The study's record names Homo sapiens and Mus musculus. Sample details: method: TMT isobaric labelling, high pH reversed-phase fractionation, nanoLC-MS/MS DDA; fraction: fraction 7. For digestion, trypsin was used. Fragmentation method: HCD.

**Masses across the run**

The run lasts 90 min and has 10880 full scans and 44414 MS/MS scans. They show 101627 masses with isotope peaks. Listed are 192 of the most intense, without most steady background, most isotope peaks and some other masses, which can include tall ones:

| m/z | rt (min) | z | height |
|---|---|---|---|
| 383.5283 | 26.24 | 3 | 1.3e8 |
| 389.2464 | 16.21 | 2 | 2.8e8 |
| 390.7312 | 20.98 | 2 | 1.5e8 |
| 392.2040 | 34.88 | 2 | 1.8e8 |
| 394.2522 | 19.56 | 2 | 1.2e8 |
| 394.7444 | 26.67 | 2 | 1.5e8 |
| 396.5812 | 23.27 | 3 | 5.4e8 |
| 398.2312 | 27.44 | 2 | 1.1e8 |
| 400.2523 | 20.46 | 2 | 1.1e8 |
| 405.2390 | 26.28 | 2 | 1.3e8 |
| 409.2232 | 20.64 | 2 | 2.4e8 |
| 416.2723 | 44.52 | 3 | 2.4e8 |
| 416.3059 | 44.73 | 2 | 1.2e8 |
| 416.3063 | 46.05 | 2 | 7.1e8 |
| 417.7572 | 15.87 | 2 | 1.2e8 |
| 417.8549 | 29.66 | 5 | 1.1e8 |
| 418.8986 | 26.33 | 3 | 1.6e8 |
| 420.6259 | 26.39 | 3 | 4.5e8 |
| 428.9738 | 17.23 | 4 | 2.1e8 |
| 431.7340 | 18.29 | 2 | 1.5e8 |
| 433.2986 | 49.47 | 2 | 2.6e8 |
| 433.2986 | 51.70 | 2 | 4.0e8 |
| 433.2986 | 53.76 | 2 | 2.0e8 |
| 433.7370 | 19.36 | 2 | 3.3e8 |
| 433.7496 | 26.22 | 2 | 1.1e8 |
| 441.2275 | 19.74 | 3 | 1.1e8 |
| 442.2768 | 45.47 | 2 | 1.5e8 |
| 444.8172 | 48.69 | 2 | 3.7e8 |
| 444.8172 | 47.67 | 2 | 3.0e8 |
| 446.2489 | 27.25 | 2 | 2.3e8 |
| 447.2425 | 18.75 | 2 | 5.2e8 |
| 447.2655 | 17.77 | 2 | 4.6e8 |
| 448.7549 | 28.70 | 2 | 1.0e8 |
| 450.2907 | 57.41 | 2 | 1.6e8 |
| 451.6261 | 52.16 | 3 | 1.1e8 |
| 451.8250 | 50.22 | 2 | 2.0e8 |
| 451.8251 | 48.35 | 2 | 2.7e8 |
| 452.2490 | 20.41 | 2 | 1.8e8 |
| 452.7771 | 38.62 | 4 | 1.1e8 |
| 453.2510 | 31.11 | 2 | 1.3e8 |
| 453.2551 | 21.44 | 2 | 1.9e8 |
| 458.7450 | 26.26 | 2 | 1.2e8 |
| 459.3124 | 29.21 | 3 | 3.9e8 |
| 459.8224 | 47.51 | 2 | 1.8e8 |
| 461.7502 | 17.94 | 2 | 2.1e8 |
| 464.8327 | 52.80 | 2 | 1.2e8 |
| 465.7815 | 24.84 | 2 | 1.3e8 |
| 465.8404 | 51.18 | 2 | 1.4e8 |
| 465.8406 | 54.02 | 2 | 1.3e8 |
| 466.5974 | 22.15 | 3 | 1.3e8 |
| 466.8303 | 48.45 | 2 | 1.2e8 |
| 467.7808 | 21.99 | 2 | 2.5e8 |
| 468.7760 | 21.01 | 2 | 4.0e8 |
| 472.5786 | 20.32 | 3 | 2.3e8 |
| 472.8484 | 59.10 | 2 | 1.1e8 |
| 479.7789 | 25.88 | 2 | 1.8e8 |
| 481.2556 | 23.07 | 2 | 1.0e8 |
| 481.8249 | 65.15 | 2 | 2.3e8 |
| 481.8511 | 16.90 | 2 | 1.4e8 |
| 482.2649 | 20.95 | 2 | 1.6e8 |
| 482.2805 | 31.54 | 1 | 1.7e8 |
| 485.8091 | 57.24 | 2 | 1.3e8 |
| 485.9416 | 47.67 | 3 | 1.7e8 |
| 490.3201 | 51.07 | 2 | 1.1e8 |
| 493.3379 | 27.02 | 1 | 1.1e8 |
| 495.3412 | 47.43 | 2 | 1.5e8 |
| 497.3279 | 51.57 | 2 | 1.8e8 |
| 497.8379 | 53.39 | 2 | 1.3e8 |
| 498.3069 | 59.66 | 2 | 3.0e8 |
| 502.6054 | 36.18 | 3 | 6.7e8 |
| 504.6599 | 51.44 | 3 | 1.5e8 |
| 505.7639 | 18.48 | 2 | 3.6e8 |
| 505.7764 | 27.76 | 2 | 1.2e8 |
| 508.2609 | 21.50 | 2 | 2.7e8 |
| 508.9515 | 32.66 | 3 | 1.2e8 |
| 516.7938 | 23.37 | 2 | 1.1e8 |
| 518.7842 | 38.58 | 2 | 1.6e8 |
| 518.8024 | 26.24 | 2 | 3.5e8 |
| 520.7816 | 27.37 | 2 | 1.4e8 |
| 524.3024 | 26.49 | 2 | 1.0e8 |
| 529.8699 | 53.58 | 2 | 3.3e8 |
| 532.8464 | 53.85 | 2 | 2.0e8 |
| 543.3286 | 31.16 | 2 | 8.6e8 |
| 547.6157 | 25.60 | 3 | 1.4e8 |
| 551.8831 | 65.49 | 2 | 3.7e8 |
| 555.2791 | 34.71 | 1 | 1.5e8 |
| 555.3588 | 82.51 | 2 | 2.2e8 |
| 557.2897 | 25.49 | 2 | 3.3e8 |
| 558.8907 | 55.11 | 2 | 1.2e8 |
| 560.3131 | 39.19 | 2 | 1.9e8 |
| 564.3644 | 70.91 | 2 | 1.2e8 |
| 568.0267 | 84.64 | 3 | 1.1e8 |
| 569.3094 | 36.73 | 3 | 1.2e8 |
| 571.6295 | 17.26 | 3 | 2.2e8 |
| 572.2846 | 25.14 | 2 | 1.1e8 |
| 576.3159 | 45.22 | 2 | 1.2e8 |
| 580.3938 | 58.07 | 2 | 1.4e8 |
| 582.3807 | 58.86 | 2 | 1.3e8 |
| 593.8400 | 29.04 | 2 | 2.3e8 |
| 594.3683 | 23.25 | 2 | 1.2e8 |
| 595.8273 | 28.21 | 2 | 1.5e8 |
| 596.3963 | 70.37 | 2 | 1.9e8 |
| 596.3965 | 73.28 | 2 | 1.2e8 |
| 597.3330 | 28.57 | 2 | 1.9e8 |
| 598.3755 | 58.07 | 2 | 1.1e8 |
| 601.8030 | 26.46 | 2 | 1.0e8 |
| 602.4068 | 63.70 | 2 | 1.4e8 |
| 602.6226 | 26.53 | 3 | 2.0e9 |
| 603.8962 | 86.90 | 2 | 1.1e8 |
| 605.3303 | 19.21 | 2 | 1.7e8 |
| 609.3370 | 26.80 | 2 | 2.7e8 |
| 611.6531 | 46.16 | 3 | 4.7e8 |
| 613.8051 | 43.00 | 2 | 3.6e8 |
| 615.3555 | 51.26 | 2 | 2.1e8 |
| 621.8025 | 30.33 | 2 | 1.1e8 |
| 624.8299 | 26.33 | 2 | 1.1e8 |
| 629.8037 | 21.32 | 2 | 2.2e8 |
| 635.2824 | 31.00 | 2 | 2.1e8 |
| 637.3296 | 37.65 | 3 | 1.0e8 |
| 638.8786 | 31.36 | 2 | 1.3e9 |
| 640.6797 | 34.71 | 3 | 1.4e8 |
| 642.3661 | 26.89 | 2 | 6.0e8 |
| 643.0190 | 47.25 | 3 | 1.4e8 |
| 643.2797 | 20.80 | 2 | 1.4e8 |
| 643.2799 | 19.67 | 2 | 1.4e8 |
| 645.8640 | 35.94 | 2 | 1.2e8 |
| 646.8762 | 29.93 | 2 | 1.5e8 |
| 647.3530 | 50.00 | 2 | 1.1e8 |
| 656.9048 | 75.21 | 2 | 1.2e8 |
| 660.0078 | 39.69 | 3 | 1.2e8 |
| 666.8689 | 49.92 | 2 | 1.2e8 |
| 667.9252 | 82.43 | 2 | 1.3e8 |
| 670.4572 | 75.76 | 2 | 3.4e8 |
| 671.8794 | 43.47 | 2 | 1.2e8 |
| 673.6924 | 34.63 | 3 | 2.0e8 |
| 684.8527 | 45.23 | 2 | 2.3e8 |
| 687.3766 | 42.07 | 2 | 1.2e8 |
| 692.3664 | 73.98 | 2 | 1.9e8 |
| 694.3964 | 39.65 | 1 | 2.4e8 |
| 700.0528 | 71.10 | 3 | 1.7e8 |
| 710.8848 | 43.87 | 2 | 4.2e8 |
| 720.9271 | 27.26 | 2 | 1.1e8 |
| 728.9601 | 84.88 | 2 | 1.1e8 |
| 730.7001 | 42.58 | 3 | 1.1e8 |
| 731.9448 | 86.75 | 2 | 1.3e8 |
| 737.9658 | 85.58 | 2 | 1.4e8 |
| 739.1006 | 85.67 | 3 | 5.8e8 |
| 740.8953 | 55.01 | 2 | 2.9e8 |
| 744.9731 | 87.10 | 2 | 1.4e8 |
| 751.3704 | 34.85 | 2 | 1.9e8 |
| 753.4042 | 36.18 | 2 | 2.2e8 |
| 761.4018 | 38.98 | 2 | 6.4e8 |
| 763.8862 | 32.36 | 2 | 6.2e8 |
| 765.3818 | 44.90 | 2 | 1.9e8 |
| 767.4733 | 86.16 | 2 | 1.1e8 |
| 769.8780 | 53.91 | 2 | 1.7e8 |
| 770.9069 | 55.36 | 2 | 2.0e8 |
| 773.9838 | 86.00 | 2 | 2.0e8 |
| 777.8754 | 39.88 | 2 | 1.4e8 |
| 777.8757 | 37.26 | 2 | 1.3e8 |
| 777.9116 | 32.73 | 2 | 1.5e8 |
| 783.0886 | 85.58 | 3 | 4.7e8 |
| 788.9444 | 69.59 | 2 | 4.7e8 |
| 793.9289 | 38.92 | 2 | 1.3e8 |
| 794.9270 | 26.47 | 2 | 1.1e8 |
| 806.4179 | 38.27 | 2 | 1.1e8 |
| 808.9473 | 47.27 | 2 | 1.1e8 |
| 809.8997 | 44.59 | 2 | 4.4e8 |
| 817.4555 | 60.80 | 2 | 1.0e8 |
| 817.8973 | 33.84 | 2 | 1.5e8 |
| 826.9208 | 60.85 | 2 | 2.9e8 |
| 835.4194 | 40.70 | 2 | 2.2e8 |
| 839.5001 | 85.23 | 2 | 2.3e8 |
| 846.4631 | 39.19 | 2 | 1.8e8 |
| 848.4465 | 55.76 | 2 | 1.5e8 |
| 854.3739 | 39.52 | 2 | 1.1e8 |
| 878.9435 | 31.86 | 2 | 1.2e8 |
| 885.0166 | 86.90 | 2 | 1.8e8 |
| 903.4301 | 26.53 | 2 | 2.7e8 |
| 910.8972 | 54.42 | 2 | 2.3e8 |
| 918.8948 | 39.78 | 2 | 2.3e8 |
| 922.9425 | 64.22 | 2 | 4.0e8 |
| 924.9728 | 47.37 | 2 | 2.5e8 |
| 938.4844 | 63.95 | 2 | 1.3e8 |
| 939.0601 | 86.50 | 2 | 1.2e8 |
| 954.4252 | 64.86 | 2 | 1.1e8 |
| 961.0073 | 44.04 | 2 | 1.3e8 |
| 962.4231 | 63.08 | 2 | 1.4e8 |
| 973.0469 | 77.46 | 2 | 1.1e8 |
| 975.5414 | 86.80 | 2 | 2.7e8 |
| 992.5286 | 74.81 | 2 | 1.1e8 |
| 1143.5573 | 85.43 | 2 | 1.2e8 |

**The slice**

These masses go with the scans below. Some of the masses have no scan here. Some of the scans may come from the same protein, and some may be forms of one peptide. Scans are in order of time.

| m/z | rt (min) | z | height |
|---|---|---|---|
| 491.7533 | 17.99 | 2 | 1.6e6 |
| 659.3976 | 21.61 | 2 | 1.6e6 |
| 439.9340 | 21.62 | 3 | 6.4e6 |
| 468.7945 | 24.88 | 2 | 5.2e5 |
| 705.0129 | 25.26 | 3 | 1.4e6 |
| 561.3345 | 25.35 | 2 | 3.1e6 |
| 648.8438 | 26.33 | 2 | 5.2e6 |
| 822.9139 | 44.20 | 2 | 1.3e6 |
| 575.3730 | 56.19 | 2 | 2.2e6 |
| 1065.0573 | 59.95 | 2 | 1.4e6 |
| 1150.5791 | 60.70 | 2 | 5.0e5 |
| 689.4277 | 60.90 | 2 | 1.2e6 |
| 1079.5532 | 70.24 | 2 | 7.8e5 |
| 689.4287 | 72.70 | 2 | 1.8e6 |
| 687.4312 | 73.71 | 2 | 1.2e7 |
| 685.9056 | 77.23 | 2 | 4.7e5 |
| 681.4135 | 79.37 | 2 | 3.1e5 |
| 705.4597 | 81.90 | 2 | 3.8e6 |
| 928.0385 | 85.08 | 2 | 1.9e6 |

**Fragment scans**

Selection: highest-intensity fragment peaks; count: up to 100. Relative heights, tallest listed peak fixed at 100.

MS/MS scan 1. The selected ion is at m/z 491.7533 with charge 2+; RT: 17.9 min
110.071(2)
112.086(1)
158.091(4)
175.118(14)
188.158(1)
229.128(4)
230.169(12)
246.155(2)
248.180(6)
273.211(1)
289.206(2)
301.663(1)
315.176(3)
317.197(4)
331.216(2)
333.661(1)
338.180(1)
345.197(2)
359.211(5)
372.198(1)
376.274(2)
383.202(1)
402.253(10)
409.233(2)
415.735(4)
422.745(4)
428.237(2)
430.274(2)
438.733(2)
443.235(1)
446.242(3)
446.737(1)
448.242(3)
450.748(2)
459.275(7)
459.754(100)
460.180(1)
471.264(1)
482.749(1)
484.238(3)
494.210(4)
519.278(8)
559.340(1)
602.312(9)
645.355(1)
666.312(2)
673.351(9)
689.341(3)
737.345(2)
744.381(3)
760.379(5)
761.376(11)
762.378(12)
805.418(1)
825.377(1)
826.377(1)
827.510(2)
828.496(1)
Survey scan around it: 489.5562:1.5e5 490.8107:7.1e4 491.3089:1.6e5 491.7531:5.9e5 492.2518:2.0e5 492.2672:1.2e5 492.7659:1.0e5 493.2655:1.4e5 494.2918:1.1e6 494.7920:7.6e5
Match: (tmt)-SMAM(ox)AAR
Match confidence: 98%
Next best: nothing close
Peak labels: 175.118 -> y1 | 246.155 -> y2 | 317.197 -> b1 | 448.242 -> b2 | 519.278 -> b3 | 666.312 -> b4 | 737.345 -> b5 | 158.091 -> y1-NH3 | 229.128 -> y2-NH3 | 471.264 -> y5-CH4SO | 602.312 -> b4-CH4SO | 673.351 -> b5-CH4SO | 289.206 -> a1 | 459.754 -> prec-CH4SO^2+ | 482.749 -> prec-H2O^2+ | 112.086 -> R-NH3 immonium | 230.169 -> whole tag

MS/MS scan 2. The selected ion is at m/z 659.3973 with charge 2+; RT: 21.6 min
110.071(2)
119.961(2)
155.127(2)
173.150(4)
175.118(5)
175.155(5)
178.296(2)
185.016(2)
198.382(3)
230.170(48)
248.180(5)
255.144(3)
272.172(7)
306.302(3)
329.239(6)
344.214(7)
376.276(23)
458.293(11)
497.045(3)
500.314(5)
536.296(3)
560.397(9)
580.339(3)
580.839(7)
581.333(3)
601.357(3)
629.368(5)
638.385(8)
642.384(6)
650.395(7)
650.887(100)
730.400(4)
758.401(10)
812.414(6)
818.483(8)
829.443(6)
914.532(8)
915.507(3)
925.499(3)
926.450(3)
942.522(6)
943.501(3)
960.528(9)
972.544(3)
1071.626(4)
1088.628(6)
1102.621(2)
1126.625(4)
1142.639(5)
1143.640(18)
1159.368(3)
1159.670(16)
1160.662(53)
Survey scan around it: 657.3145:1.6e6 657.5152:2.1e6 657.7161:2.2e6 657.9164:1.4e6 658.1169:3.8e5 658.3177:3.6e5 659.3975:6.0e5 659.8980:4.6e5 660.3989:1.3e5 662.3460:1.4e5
Match: (tmt)-NREEAIK(tmt)
Match confidence: 95%
Next best: nothing close
Peak labels: 376.276 -> y1 | 560.397 -> y3 | 818.483 -> y5 | 344.214 -> b1 | 500.314 -> b2 | 758.401 -> b4 | 829.443 -> b5 | 942.522 -> b6 | 812.414 -> b5-NH3 | 925.499 -> b6-NH3 | 601.357 -> a3 | 730.400 -> a4 | 914.532 -> a6 | 650.395 -> prec-H2O^2+ | 650.887 -> prec-NH3^2+ | 230.170 -> whole tag

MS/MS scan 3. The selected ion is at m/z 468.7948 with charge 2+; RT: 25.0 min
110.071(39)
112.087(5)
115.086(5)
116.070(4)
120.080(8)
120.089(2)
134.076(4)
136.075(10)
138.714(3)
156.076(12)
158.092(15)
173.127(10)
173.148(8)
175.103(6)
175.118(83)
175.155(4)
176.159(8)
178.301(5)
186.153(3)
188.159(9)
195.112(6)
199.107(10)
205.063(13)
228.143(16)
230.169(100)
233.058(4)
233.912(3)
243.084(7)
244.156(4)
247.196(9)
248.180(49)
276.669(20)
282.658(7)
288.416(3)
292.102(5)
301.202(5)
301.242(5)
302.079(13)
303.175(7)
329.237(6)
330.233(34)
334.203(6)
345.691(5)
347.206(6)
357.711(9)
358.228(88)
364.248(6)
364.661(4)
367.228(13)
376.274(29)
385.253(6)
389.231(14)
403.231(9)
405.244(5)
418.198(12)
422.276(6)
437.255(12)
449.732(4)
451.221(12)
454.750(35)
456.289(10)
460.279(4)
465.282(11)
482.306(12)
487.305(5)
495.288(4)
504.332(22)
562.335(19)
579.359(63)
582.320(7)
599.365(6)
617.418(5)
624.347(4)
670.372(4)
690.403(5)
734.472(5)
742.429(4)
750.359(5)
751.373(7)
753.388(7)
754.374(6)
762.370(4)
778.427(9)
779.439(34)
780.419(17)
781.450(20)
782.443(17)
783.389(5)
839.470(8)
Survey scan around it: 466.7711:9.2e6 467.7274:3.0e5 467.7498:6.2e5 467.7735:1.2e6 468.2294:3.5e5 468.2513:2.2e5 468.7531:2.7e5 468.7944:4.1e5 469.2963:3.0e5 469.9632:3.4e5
Match: (tmt)-AGPPPLR
Match confidence: 90%
Next best: nothing close
Peak labels: 175.118 -> y1 | 385.253 -> y3 | 482.306 -> y4 | 579.359 -> y5 | 301.202 -> b1 | 358.228 -> b2 | 158.092 -> y1-NH3 | 465.282 -> y4-NH3 | 562.335 -> y5-NH3 | 330.233 -> a2 | 460.279 -> prec-NH3^2+ | 112.087 -> R-NH3 immonium | 230.169 -> whole tag

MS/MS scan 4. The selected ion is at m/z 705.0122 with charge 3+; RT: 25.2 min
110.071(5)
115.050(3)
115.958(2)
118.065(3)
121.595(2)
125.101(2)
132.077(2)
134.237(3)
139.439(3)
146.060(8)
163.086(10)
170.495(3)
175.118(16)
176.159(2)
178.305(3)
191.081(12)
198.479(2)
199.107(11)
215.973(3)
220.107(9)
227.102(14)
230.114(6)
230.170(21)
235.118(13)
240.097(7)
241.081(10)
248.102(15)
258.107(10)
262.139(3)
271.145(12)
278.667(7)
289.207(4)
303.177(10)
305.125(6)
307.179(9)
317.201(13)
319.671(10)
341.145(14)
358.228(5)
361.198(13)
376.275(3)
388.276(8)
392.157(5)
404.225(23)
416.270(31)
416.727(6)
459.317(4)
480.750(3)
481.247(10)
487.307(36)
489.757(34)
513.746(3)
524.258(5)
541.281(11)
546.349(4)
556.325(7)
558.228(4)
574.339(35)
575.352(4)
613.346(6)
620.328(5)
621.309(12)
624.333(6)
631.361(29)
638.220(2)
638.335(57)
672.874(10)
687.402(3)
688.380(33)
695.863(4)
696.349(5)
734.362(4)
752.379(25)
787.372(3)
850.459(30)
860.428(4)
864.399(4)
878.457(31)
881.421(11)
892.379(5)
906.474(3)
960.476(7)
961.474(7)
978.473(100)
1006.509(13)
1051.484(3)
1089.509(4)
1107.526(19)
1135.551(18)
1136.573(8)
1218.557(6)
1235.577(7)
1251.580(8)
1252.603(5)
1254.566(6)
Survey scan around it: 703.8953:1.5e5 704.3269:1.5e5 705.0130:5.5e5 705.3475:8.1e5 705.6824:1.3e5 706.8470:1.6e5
Match: (tmt)-SVASGGW(kyn)QEPENPHTQR
Match confidence: 90%
Next best: nothing close
Peak labels: 175.118 -> y1 | 303.177 -> y2 | 404.225 -> y3 | 541.281 -> y4 | 271.145 -> y4^2+ | 638.335 -> y5 | 319.671 -> y5^2+ | 752.379 -> y6 | 881.421 -> y7 | 978.473 -> y8 | 1235.577 -> y10 | 317.201 -> b1 | 416.270 -> b2 | 487.307 -> b3 | 574.339 -> b4 | 631.361 -> b5 | 688.380 -> b6 | 878.457 -> b7 | 1006.509 -> b8 | 1135.551 -> b9 | 524.258 -> y4-NH3 | 262.139 -> y4-H2O^2+ | 620.328 -> y5-H2O | 621.309 -> y5-NH3 | 734.362 -> y6-H2O | 864.399 -> y7-NH3 | 1089.509 -> y9-H2O | 1218.557 -> y10-NH3 | 556.325 -> b4-H2O | 613.346 -> b5-H2O | 289.207 -> a1 | 388.276 -> a2 | 850.459 -> a7 | 115.050 -> int(GG) | 199.107 -> int(EP-CO) | 220.107 -> int(GW(kyn)-CO) | 227.102 -> int(EP) | 230.114 -> int(TQ) | 235.118 -> int(PH) | 240.097 -> int(QE-H2O) | 248.102 -> int(GW(kyn)) | 258.107 -> int(QE) | 305.125 -> int(GGW(kyn)) | 341.145 -> int(PEN) | 392.157 -> int(SGGW(kyn)) | 110.071 -> H immonium | 230.170 -> whole tag

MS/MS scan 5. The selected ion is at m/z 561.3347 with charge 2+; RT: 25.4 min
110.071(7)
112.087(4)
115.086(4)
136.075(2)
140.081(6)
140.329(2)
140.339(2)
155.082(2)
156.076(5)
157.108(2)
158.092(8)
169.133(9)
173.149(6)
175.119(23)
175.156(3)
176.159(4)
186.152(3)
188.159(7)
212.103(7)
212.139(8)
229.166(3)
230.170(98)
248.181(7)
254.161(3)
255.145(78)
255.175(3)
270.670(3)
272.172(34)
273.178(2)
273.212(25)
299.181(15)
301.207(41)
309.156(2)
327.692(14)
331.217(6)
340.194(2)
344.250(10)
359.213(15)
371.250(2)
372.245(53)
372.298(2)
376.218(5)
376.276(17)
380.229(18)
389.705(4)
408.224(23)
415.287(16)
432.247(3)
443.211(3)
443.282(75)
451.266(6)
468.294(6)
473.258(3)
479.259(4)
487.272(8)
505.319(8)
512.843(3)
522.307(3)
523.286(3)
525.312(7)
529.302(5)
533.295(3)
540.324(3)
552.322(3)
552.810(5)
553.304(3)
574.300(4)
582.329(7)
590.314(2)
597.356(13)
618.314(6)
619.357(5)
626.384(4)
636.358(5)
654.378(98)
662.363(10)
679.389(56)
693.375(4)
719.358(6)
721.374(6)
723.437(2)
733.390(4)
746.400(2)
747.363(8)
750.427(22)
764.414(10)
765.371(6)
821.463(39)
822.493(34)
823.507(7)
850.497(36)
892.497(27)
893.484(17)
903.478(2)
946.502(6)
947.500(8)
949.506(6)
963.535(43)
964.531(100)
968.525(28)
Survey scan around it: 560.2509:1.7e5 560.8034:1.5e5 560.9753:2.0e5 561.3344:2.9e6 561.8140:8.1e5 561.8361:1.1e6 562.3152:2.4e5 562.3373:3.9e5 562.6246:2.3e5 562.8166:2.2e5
Match: (tmt)-AAAPGGPVPR
Match confidence: 99%
Next best: nothing close
Peak labels: 175.119 -> y1 | 272.172 -> y2 | 468.294 -> y4 | 525.312 -> y5 | 679.389 -> y7 | 750.427 -> y8 | 821.463 -> y9 | 301.207 -> b1 | 372.245 -> b2 | 443.282 -> b3 | 597.356 -> b5 | 654.378 -> b6 | 850.497 -> b8 | 157.108 -> y1-H2O | 158.092 -> y1-NH3 | 254.161 -> y2-H2O | 255.145 -> y2-NH3 | 451.266 -> y4-NH3 | 662.363 -> y7-NH3 | 273.212 -> a1 | 344.250 -> a2 | 415.287 -> a3 | 626.384 -> a6 | 155.082 -> int(PG) | 212.103 -> int(PGG) | 309.156 -> int(PGGP) | 408.224 -> int(PGGPV) | 112.087 -> R-NH3 immonium | 230.170 -> whole tag

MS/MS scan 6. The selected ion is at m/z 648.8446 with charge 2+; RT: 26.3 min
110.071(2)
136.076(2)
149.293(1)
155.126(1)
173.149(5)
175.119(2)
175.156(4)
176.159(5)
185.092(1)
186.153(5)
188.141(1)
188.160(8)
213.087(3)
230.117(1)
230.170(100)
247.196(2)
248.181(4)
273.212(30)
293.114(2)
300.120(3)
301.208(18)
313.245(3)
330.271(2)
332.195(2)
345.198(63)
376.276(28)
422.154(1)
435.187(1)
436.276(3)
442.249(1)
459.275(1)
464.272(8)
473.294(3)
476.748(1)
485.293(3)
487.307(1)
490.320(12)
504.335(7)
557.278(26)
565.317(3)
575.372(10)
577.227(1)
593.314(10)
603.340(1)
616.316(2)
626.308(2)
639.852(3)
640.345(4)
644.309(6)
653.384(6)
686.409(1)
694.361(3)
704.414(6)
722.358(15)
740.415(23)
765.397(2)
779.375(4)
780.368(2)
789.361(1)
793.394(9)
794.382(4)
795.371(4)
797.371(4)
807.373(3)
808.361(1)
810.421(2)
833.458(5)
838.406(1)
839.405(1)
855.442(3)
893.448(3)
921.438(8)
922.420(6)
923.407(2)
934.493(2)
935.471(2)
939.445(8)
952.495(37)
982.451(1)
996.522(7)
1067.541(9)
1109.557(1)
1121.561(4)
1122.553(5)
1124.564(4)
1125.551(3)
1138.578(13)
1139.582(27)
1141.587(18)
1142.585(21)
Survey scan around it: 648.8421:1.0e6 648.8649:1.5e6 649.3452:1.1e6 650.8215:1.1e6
Match: (tmt)-DPDSYNK(tmt)
Match confidence: 99%
Next best: nothing close
Peak labels: 376.276 -> y1 | 490.320 -> y2 | 653.384 -> y3 | 740.415 -> y4 | 855.442 -> y5 | 952.495 -> y6 | 476.748 -> y6^2+ | 345.198 -> b1 | 442.249 -> b2 | 557.278 -> b3 | 644.309 -> b4 | 807.373 -> b5 | 473.294 -> y2-NH3 | 934.493 -> y6-H2O | 935.471 -> y6-NH3 | 789.361 -> b5-H2O | 616.316 -> a4 | 779.375 -> a5 | 300.120 -> int(PDS) | 577.227 -> int(PDSYN) | 136.076 -> Y immonium | 230.170 -> whole tag

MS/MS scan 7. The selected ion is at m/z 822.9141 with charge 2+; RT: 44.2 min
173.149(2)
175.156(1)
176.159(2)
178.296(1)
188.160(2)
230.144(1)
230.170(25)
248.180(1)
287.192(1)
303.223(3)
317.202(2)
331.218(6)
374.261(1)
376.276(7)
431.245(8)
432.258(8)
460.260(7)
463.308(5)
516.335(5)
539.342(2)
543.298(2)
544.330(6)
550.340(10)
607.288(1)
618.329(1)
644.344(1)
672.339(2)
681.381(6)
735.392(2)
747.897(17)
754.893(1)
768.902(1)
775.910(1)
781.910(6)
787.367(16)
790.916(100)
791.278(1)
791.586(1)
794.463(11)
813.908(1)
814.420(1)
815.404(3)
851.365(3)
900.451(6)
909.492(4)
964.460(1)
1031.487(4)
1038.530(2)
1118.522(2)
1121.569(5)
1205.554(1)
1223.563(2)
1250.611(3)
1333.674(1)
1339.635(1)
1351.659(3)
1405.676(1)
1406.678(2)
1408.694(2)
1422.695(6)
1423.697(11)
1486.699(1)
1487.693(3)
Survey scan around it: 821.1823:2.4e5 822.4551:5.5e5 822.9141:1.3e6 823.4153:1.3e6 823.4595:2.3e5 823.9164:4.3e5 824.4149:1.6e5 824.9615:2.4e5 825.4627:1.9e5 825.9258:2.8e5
Match: (tmt)-TEM(ox)EDLMSSK(tmt)
Match confidence: 99%
Next best: nothing close
Peak labels: 376.276 -> y1 | 463.308 -> y2 | 550.340 -> y3 | 681.381 -> y4 | 794.463 -> y5 | 909.492 -> y6 | 1038.530 -> y7 | 331.218 -> b1 | 460.260 -> b2 | 851.365 -> b5 | 1121.569 -> y8-CH4SO | 1250.611 -> y9-CH4SO | 543.298 -> b3-CH4SO | 672.339 -> b4-CH4SO | 787.367 -> b5-CH4SO | 900.451 -> b6-CH4SO | 1031.487 -> b7-CH4SO | 1118.522 -> b8-CH4SO | 1205.554 -> b9-CH4SO | 303.223 -> a1 | 790.916 -> prec-CH4SO^2+ | 813.908 -> prec-H2O^2+ | 230.170 -> whole tag

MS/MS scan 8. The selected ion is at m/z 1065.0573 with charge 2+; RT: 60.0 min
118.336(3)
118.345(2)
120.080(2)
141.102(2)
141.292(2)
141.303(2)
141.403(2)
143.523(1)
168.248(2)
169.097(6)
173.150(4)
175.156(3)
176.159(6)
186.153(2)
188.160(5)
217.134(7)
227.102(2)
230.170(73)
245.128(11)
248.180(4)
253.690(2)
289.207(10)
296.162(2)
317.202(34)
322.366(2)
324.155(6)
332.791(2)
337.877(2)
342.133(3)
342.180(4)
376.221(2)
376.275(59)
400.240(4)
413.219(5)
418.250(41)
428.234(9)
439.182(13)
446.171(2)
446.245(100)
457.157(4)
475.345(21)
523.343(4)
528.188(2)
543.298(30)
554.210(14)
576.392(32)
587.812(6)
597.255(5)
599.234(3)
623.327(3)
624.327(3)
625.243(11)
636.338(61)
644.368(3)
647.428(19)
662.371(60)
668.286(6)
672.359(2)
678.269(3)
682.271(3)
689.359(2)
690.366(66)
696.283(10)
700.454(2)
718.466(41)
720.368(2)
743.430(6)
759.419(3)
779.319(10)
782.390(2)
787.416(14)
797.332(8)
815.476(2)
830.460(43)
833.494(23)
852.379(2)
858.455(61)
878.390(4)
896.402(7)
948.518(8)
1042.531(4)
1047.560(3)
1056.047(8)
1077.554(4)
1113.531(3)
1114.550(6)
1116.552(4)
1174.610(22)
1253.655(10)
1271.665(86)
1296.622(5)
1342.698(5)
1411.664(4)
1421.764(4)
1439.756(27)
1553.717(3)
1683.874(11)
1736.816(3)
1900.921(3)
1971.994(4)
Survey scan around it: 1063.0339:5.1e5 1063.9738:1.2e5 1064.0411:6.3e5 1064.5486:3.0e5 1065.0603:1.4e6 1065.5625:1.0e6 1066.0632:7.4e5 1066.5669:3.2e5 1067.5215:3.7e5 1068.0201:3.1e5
Match: (tmt)-SEPFPAPPEDDAATVK(tmt)
Match confidence: 99%
Next best: nothing close
Peak labels: 376.275 -> y1 | 475.345 -> y2 | 576.392 -> y3 | 647.428 -> y4 | 718.466 -> y5 | 833.494 -> y6 | 948.518 -> y7 | 1077.554 -> y8 | 1174.610 -> y9 | 587.812 -> y9^2+ | 1271.665 -> y10 | 636.338 -> y10^2+ | 1342.698 -> y11 | 1439.756 -> y12 | 1683.874 -> y14 | 317.202 -> b1 | 446.245 -> b2 | 543.298 -> b3 | 690.366 -> b4 | 787.416 -> b5 | 858.455 -> b6 | 1296.622 -> b10 | 1411.664 -> b11 | 1553.717 -> b13 | 700.454 -> y5-H2O | 815.476 -> y6-H2O | 1253.655 -> y10-H2O | 428.234 -> b2-H2O | 672.359 -> b4-H2O | 289.207 -> a1 | 418.250 -> a2 | 662.371 -> a4 | 759.419 -> a5 | 830.460 -> a6 | 1056.047 -> prec-H2O^2+ | 141.102 -> int(PA-CO) | 169.097 -> int(PA) | 217.134 -> int(PF-CO) | 227.102 -> int(EP) | 245.128 -> int(PF) | 324.155 -> int(PPE) | 342.180 -> int(PFP) | 413.219 -> int(PFPA) | 439.182 -> int(PPED) | 457.157 -> int(PEDD) | 554.210 -> int(PPEDD) | 599.234 -> int(PEDDAA) | 625.243 -> int(PPEDDA) | 120.080 -> F immonium | 230.170 -> whole tag

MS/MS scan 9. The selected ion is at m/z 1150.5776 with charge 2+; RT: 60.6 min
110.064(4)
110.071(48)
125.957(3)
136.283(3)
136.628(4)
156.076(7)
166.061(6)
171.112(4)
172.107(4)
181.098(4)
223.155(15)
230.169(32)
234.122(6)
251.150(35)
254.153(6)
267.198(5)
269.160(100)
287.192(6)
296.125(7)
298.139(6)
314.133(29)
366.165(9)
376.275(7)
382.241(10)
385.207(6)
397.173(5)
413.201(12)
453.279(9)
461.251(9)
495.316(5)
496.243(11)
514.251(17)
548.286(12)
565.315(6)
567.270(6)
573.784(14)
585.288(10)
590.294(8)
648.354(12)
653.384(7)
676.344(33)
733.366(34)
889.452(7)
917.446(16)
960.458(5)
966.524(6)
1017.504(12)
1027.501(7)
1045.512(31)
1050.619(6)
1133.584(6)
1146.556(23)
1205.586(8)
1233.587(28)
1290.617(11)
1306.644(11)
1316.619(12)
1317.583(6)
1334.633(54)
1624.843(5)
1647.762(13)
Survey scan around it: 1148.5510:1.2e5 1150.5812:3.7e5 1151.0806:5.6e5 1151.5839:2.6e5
Match: (tmt)-GSSSQGPSQTSTPTDVTAIHL
Match confidence: 99%
Next best: nothing close
Peak labels: 269.160 -> y2 | 382.241 -> y3 | 453.279 -> y4 | 966.524 -> y9 | 287.192 -> b1 | 461.251 -> b3 | 548.286 -> b4 | 676.344 -> b5 | 733.366 -> b6 | 917.446 -> b8 | 1045.512 -> b9 | 1146.556 -> b10 | 1233.587 -> b11 | 1334.633 -> b12 | 1647.762 -> b15 | 251.150 -> y2-H2O | 1027.501 -> b9-H2O | 1316.619 -> b12-H2O | 648.354 -> a5 | 889.452 -> a8 | 1205.586 -> a11 | 1306.644 -> a12 | 296.125 -> int(PTD-H2O) | 314.133 -> int(PTD) | 413.201 -> int(PTDV) | 514.251 -> int(PTDVT) | 585.288 -> int(PTDVTA) | 110.071 -> H immonium | 230.169 -> whole tag

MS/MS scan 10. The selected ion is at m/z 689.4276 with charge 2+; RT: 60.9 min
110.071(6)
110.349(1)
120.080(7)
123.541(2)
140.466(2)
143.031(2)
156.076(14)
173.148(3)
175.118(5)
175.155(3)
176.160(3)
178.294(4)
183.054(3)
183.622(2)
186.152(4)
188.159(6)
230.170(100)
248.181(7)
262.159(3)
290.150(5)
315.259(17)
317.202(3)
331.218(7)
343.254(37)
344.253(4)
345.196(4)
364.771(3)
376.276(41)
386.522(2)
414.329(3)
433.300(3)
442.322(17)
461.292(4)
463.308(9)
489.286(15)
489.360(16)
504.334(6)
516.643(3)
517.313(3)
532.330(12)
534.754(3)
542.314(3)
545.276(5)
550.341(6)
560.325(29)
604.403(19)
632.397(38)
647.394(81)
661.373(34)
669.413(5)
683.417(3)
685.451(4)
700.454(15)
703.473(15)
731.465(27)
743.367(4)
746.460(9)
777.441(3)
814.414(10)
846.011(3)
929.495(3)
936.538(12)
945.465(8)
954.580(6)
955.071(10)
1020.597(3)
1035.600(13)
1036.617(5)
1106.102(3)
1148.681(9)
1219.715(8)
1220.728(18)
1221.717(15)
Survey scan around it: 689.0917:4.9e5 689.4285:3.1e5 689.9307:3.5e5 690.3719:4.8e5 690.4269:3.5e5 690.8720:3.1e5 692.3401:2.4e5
Match: (tmt)-LVW(kyn)VPSSK(tmt)
Match confidence: 90%
Next best: nothing close
Peak labels: 376.276 -> y1 | 463.308 -> y2 | 550.341 -> y3 | 647.394 -> y4 | 746.460 -> y5 | 936.538 -> y6 | 1035.600 -> y7 | 343.254 -> b1 | 442.322 -> b2 | 632.397 -> b3 | 731.465 -> b4 | 532.330 -> y3-H2O | 315.259 -> a1 | 414.329 -> a2 | 604.403 -> a3 | 703.473 -> a4 | 290.150 -> int(VW(kyn)) | 230.170 -> whole tag

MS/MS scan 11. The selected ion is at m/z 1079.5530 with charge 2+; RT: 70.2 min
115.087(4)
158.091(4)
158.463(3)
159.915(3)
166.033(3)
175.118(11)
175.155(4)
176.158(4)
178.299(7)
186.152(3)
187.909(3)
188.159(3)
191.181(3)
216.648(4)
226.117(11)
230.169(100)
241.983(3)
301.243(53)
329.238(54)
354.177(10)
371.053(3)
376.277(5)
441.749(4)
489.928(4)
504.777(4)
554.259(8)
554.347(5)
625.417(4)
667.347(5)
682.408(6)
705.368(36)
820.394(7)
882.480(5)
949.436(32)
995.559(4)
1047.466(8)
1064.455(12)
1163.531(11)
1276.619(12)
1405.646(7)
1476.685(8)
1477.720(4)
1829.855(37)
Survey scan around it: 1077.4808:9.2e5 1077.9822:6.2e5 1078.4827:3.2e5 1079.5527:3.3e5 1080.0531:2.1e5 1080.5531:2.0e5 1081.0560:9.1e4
Match: (tmt)-VPQQAELVDEDAMSQIR
Match confidence: 99%
Next best: nothing close
Peak labels: 175.118 -> y1 | 705.368 -> y6 | 820.394 -> y7 | 949.436 -> y8 | 1064.455 -> y9 | 1163.531 -> y10 | 1276.619 -> y11 | 1405.646 -> y12 | 1476.685 -> y13 | 1829.855 -> y16 | 329.238 -> b1 | 554.347 -> b3 | 682.408 -> b4 | 882.480 -> b6 | 995.559 -> b7 | 158.091 -> y1-NH3 | 301.243 -> a1 | 226.117 -> int(PQ) | 354.177 -> int(PQQ) | 230.169 -> whole tag

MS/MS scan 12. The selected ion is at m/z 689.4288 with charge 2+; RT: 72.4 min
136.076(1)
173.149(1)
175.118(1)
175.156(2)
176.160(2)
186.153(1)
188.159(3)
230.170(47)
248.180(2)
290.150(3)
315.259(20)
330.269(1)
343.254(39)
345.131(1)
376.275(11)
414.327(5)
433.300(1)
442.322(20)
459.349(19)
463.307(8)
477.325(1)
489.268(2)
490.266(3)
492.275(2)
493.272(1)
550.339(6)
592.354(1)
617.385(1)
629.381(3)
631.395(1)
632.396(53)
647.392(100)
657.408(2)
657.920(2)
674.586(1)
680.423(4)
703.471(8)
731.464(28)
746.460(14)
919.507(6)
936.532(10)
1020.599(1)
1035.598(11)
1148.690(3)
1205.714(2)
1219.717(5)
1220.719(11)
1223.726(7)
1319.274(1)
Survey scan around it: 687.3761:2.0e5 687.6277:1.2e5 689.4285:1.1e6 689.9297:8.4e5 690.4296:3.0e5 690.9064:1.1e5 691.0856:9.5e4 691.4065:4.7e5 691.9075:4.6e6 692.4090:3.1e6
The same precursor as scan 10, but 12 min later. Recurring here: that scan's b4, y1, y2, y3, y4, y5, y6 and y7.
Match: (tmt)-LVW(kyn)VPSSK(tmt)
Match confidence: 90%
Next best: nothing close
Peak labels: 376.275 -> y1 | 463.307 -> y2 | 550.339 -> y3 | 647.392 -> y4 | 746.460 -> y5 | 936.532 -> y6 | 1035.598 -> y7 | 343.254 -> b1 | 442.322 -> b2 | 632.396 -> b3 | 731.464 -> b4 | 629.381 -> y4-H2O | 919.507 -> y6-NH3 | 315.259 -> a1 | 414.327 -> a2 | 703.471 -> a4 | 680.423 -> prec-H2O^2+ | 290.150 -> int(VW(kyn)) | 230.170 -> whole tag

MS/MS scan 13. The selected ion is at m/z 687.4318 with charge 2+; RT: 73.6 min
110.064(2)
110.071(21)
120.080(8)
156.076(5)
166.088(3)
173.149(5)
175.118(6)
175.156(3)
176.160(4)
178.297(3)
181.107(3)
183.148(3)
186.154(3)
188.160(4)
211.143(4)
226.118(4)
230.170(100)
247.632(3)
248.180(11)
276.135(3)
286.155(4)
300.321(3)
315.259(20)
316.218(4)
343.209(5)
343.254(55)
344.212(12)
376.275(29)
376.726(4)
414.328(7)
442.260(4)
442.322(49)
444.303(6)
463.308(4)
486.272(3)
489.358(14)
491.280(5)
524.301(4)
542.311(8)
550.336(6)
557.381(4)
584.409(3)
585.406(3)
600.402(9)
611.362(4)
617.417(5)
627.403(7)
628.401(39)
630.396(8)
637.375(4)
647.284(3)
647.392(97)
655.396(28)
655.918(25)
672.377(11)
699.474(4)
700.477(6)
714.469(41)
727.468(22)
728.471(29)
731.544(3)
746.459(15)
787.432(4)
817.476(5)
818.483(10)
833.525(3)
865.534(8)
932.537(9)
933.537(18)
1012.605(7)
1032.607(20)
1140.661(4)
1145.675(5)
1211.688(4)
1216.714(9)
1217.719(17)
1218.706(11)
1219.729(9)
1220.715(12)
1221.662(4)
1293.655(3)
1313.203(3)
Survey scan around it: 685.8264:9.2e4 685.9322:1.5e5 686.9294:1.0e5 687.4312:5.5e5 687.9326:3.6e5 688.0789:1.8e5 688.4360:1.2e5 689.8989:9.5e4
Against scan 10, the neutral mass is about 3.99 Da lighter. The peaks in common include scan 10's b1, b2, y1, y2, y3, y4 and y5. Shifted by that mass: scan 10's b3 to 628.401, b4 to 727.468, y6 to 932.537.
Match: (tmt)-LVWVPSSK(tmt)
Match confidence: 99%
Next best: nothing close
Peak labels: 376.275 -> y1 | 463.308 -> y2 | 550.336 -> y3 | 647.392 -> y4 | 746.459 -> y5 | 932.537 -> y6 | 343.254 -> b1 | 442.322 -> b2 | 628.401 -> b3 | 727.468 -> b4 | 315.259 -> a1 | 414.328 -> a2 | 600.402 -> a3 | 699.474 -> a4 | 230.170 -> whole tag

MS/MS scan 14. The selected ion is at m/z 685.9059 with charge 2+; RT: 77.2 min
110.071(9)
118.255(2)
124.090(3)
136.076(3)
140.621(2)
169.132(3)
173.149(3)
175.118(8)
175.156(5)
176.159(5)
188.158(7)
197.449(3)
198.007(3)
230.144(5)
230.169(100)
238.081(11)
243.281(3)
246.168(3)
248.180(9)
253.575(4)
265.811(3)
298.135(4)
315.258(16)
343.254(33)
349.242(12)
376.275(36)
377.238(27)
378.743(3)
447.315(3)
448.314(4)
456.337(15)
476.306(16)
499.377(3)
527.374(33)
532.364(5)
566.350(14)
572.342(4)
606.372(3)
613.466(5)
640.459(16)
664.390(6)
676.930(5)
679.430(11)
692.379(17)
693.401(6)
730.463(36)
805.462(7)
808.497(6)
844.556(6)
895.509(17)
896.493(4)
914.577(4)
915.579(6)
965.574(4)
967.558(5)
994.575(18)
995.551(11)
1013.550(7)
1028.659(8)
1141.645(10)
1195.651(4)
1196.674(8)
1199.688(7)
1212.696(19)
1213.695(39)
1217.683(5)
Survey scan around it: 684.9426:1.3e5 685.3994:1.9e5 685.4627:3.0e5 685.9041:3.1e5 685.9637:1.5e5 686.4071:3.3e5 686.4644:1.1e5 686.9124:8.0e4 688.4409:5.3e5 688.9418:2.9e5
Match: (tmt)-FVSELW(kyn)K(tmt)
Match confidence: 90%
Next best: nothing close
Peak labels: 376.275 -> y1 | 566.350 -> y2 | 679.430 -> y3 | 895.509 -> y5 | 994.575 -> y6 | 377.238 -> b1 | 476.306 -> b2 | 692.379 -> b4 | 805.462 -> b5 | 349.242 -> a1 | 448.314 -> a2 | 664.390 -> a4 | 230.169 -> whole tag

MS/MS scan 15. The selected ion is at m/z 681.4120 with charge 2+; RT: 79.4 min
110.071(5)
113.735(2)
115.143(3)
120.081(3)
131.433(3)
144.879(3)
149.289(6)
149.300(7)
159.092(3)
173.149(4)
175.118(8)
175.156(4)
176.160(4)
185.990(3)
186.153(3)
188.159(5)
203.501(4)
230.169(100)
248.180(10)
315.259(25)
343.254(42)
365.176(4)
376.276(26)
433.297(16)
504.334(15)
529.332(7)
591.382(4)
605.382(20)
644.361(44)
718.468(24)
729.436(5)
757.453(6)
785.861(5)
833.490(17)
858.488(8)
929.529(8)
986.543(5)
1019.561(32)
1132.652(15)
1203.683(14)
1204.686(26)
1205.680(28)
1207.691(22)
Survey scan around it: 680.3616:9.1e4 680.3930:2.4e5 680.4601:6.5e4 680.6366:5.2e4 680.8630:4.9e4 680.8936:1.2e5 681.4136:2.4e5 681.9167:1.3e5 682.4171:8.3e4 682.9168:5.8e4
Match: (tmt)-LWDLTAGK(tmt)
Match confidence: 99%
Next best: nothing close
Peak labels: 376.276 -> y1 | 433.297 -> y2 | 504.334 -> y3 | 605.382 -> y4 | 718.468 -> y5 | 833.490 -> y6 | 1019.561 -> y7 | 343.254 -> b1 | 529.332 -> b2 | 644.361 -> b3 | 757.453 -> b4 | 858.488 -> b5 | 929.529 -> b6 | 986.543 -> b7 | 315.259 -> a1 | 159.092 -> W immonium | 230.169 -> whole tag

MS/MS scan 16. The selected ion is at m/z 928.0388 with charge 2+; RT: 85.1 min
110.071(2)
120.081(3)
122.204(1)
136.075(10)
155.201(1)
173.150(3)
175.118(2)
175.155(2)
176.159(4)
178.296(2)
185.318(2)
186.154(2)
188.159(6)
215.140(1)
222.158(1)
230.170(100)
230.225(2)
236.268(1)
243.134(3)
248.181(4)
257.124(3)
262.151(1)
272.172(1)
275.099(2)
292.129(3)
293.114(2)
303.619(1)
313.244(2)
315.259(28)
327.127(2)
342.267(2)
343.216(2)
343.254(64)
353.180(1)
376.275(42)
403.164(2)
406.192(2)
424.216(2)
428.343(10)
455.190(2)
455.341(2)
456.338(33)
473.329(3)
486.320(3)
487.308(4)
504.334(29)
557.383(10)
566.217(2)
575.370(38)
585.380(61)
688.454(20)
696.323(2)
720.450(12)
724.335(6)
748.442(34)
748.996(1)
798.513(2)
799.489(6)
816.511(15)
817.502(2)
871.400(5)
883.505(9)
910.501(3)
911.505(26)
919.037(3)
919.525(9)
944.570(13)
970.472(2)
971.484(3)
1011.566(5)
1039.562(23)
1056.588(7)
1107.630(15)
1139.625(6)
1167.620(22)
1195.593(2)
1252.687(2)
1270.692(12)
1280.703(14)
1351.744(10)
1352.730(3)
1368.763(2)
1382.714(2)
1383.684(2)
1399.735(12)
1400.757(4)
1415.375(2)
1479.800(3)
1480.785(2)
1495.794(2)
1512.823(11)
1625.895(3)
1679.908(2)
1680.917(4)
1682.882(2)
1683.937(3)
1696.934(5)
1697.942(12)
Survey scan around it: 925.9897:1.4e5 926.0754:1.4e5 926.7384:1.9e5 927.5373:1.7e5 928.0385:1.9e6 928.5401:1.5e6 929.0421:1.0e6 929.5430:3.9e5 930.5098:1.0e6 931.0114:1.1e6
Match: (tmt)-LIEYYQQLAQK(tmt)
Match confidence: 99%
Next best: nothing close
Peak labels: 376.275 -> y1 | 504.334 -> y2 | 575.370 -> y3 | 688.454 -> y4 | 816.511 -> y5 | 944.570 -> y6 | 1107.630 -> y7 | 1270.692 -> y8 | 1399.735 -> y9 | 1512.823 -> y10 | 343.254 -> b1 | 456.338 -> b2 | 585.380 -> b3 | 748.442 -> b4 | 911.505 -> b5 | 1039.562 -> b6 | 1167.620 -> b7 | 1280.703 -> b8 | 1351.744 -> b9 | 1479.800 -> b10 | 486.320 -> y2-H2O | 487.308 -> y2-NH3 | 799.489 -> y5-NH3 | 1382.714 -> y9-NH3 | 1495.794 -> y10-NH3 | 315.259 -> a1 | 428.343 -> a2 | 557.383 -> a3 | 720.450 -> a4 | 883.505 -> a5 | 1011.566 -> a6 | 1139.625 -> a7 | 919.037 -> prec-H2O^2+ | 919.525 -> prec-NH3^2+ | 215.140 -> int(IE-CO) | 243.134 -> int(IE) | 257.124 -> int(QQ) | 292.129 -> int(YQ) | 293.114 -> int(EY) | 455.190 -> int(YYQ) | 136.075 -> Y immonium | 230.170 -> whole tag

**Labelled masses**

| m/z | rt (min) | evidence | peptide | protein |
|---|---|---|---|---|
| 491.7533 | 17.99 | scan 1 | (tmt)-SMAM(ox)AAR | Myh9 |
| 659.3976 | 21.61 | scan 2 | (tmt)-NREEAIK(tmt) | Myh9 |
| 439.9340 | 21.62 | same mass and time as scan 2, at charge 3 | (tmt)-NREEAIK(tmt) | Myh9 |
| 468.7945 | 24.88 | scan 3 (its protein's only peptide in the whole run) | (tmt)-AGPPPLR | DTX3 (rests on one peptide) |
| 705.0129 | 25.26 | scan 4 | (tmt)-SVASGGW(kyn)QEPENPHTQR | Dctn4 |
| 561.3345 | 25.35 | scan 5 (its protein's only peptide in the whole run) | (tmt)-AAAPGGPVPR | Sort1 (rests on one peptide) |
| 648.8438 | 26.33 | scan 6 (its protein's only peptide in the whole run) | (tmt)-DPDSYNK(tmt) | Tead1 (rests on one peptide) |
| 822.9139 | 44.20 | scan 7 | (tmt)-TEM(ox)EDLMSSK(tmt) | Myh9 |
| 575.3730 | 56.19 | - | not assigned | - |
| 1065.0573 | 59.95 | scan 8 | (tmt)-SEPFPAPPEDDAATVK(tmt) | Katnb1 |
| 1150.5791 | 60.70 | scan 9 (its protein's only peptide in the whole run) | (tmt)-GSSSQGPSQTSTPTDVTAIHL | Ccnd3 (rests on one peptide) |
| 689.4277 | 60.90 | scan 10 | (tmt)-LVW(kyn)VPSSK(tmt) | Myh9 |
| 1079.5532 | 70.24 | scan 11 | (tmt)-VPQQAELVDEDAMSQIR | Katnb1 |
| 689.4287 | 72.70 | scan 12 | (tmt)-LVW(kyn)VPSSK(tmt) | Myh9 |
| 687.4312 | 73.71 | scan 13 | (tmt)-LVWVPSSK(tmt) | Myh9 |
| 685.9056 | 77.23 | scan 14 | (tmt)-FVSELW(kyn)K(tmt) | Myh9 |
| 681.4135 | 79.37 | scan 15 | (tmt)-LWDLTAGK(tmt) | Katnb1 |
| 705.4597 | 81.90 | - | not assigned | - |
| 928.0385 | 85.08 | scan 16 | (tmt)-LIEYYQQLAQK(tmt) | Dctn4 |

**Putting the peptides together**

- Scans 1, 2, 7, 10, 12, 13 and 14: 5 peptides of Myosin-9 (Myh9, Q8VDD5). These scans cover residues 31-38, 607-613, 1504-1513, 1606-1612 and 1632-1638 of its 1960 residues.
- Scans 4 and 16: 2 peptides of Dynactin subunit 4 (Dctn4, Q8CBY8). These scans cover residues 127-143 and 147-157 of its 467 residues.
- Scans 8, 11 and 15: 3 peptides of Katanin p80 WD40 repeat-containing subunit B1 (Katnb1, Q8BG40). These scans cover residues 173-180, 400-415 and 479-495 of its 658 residues.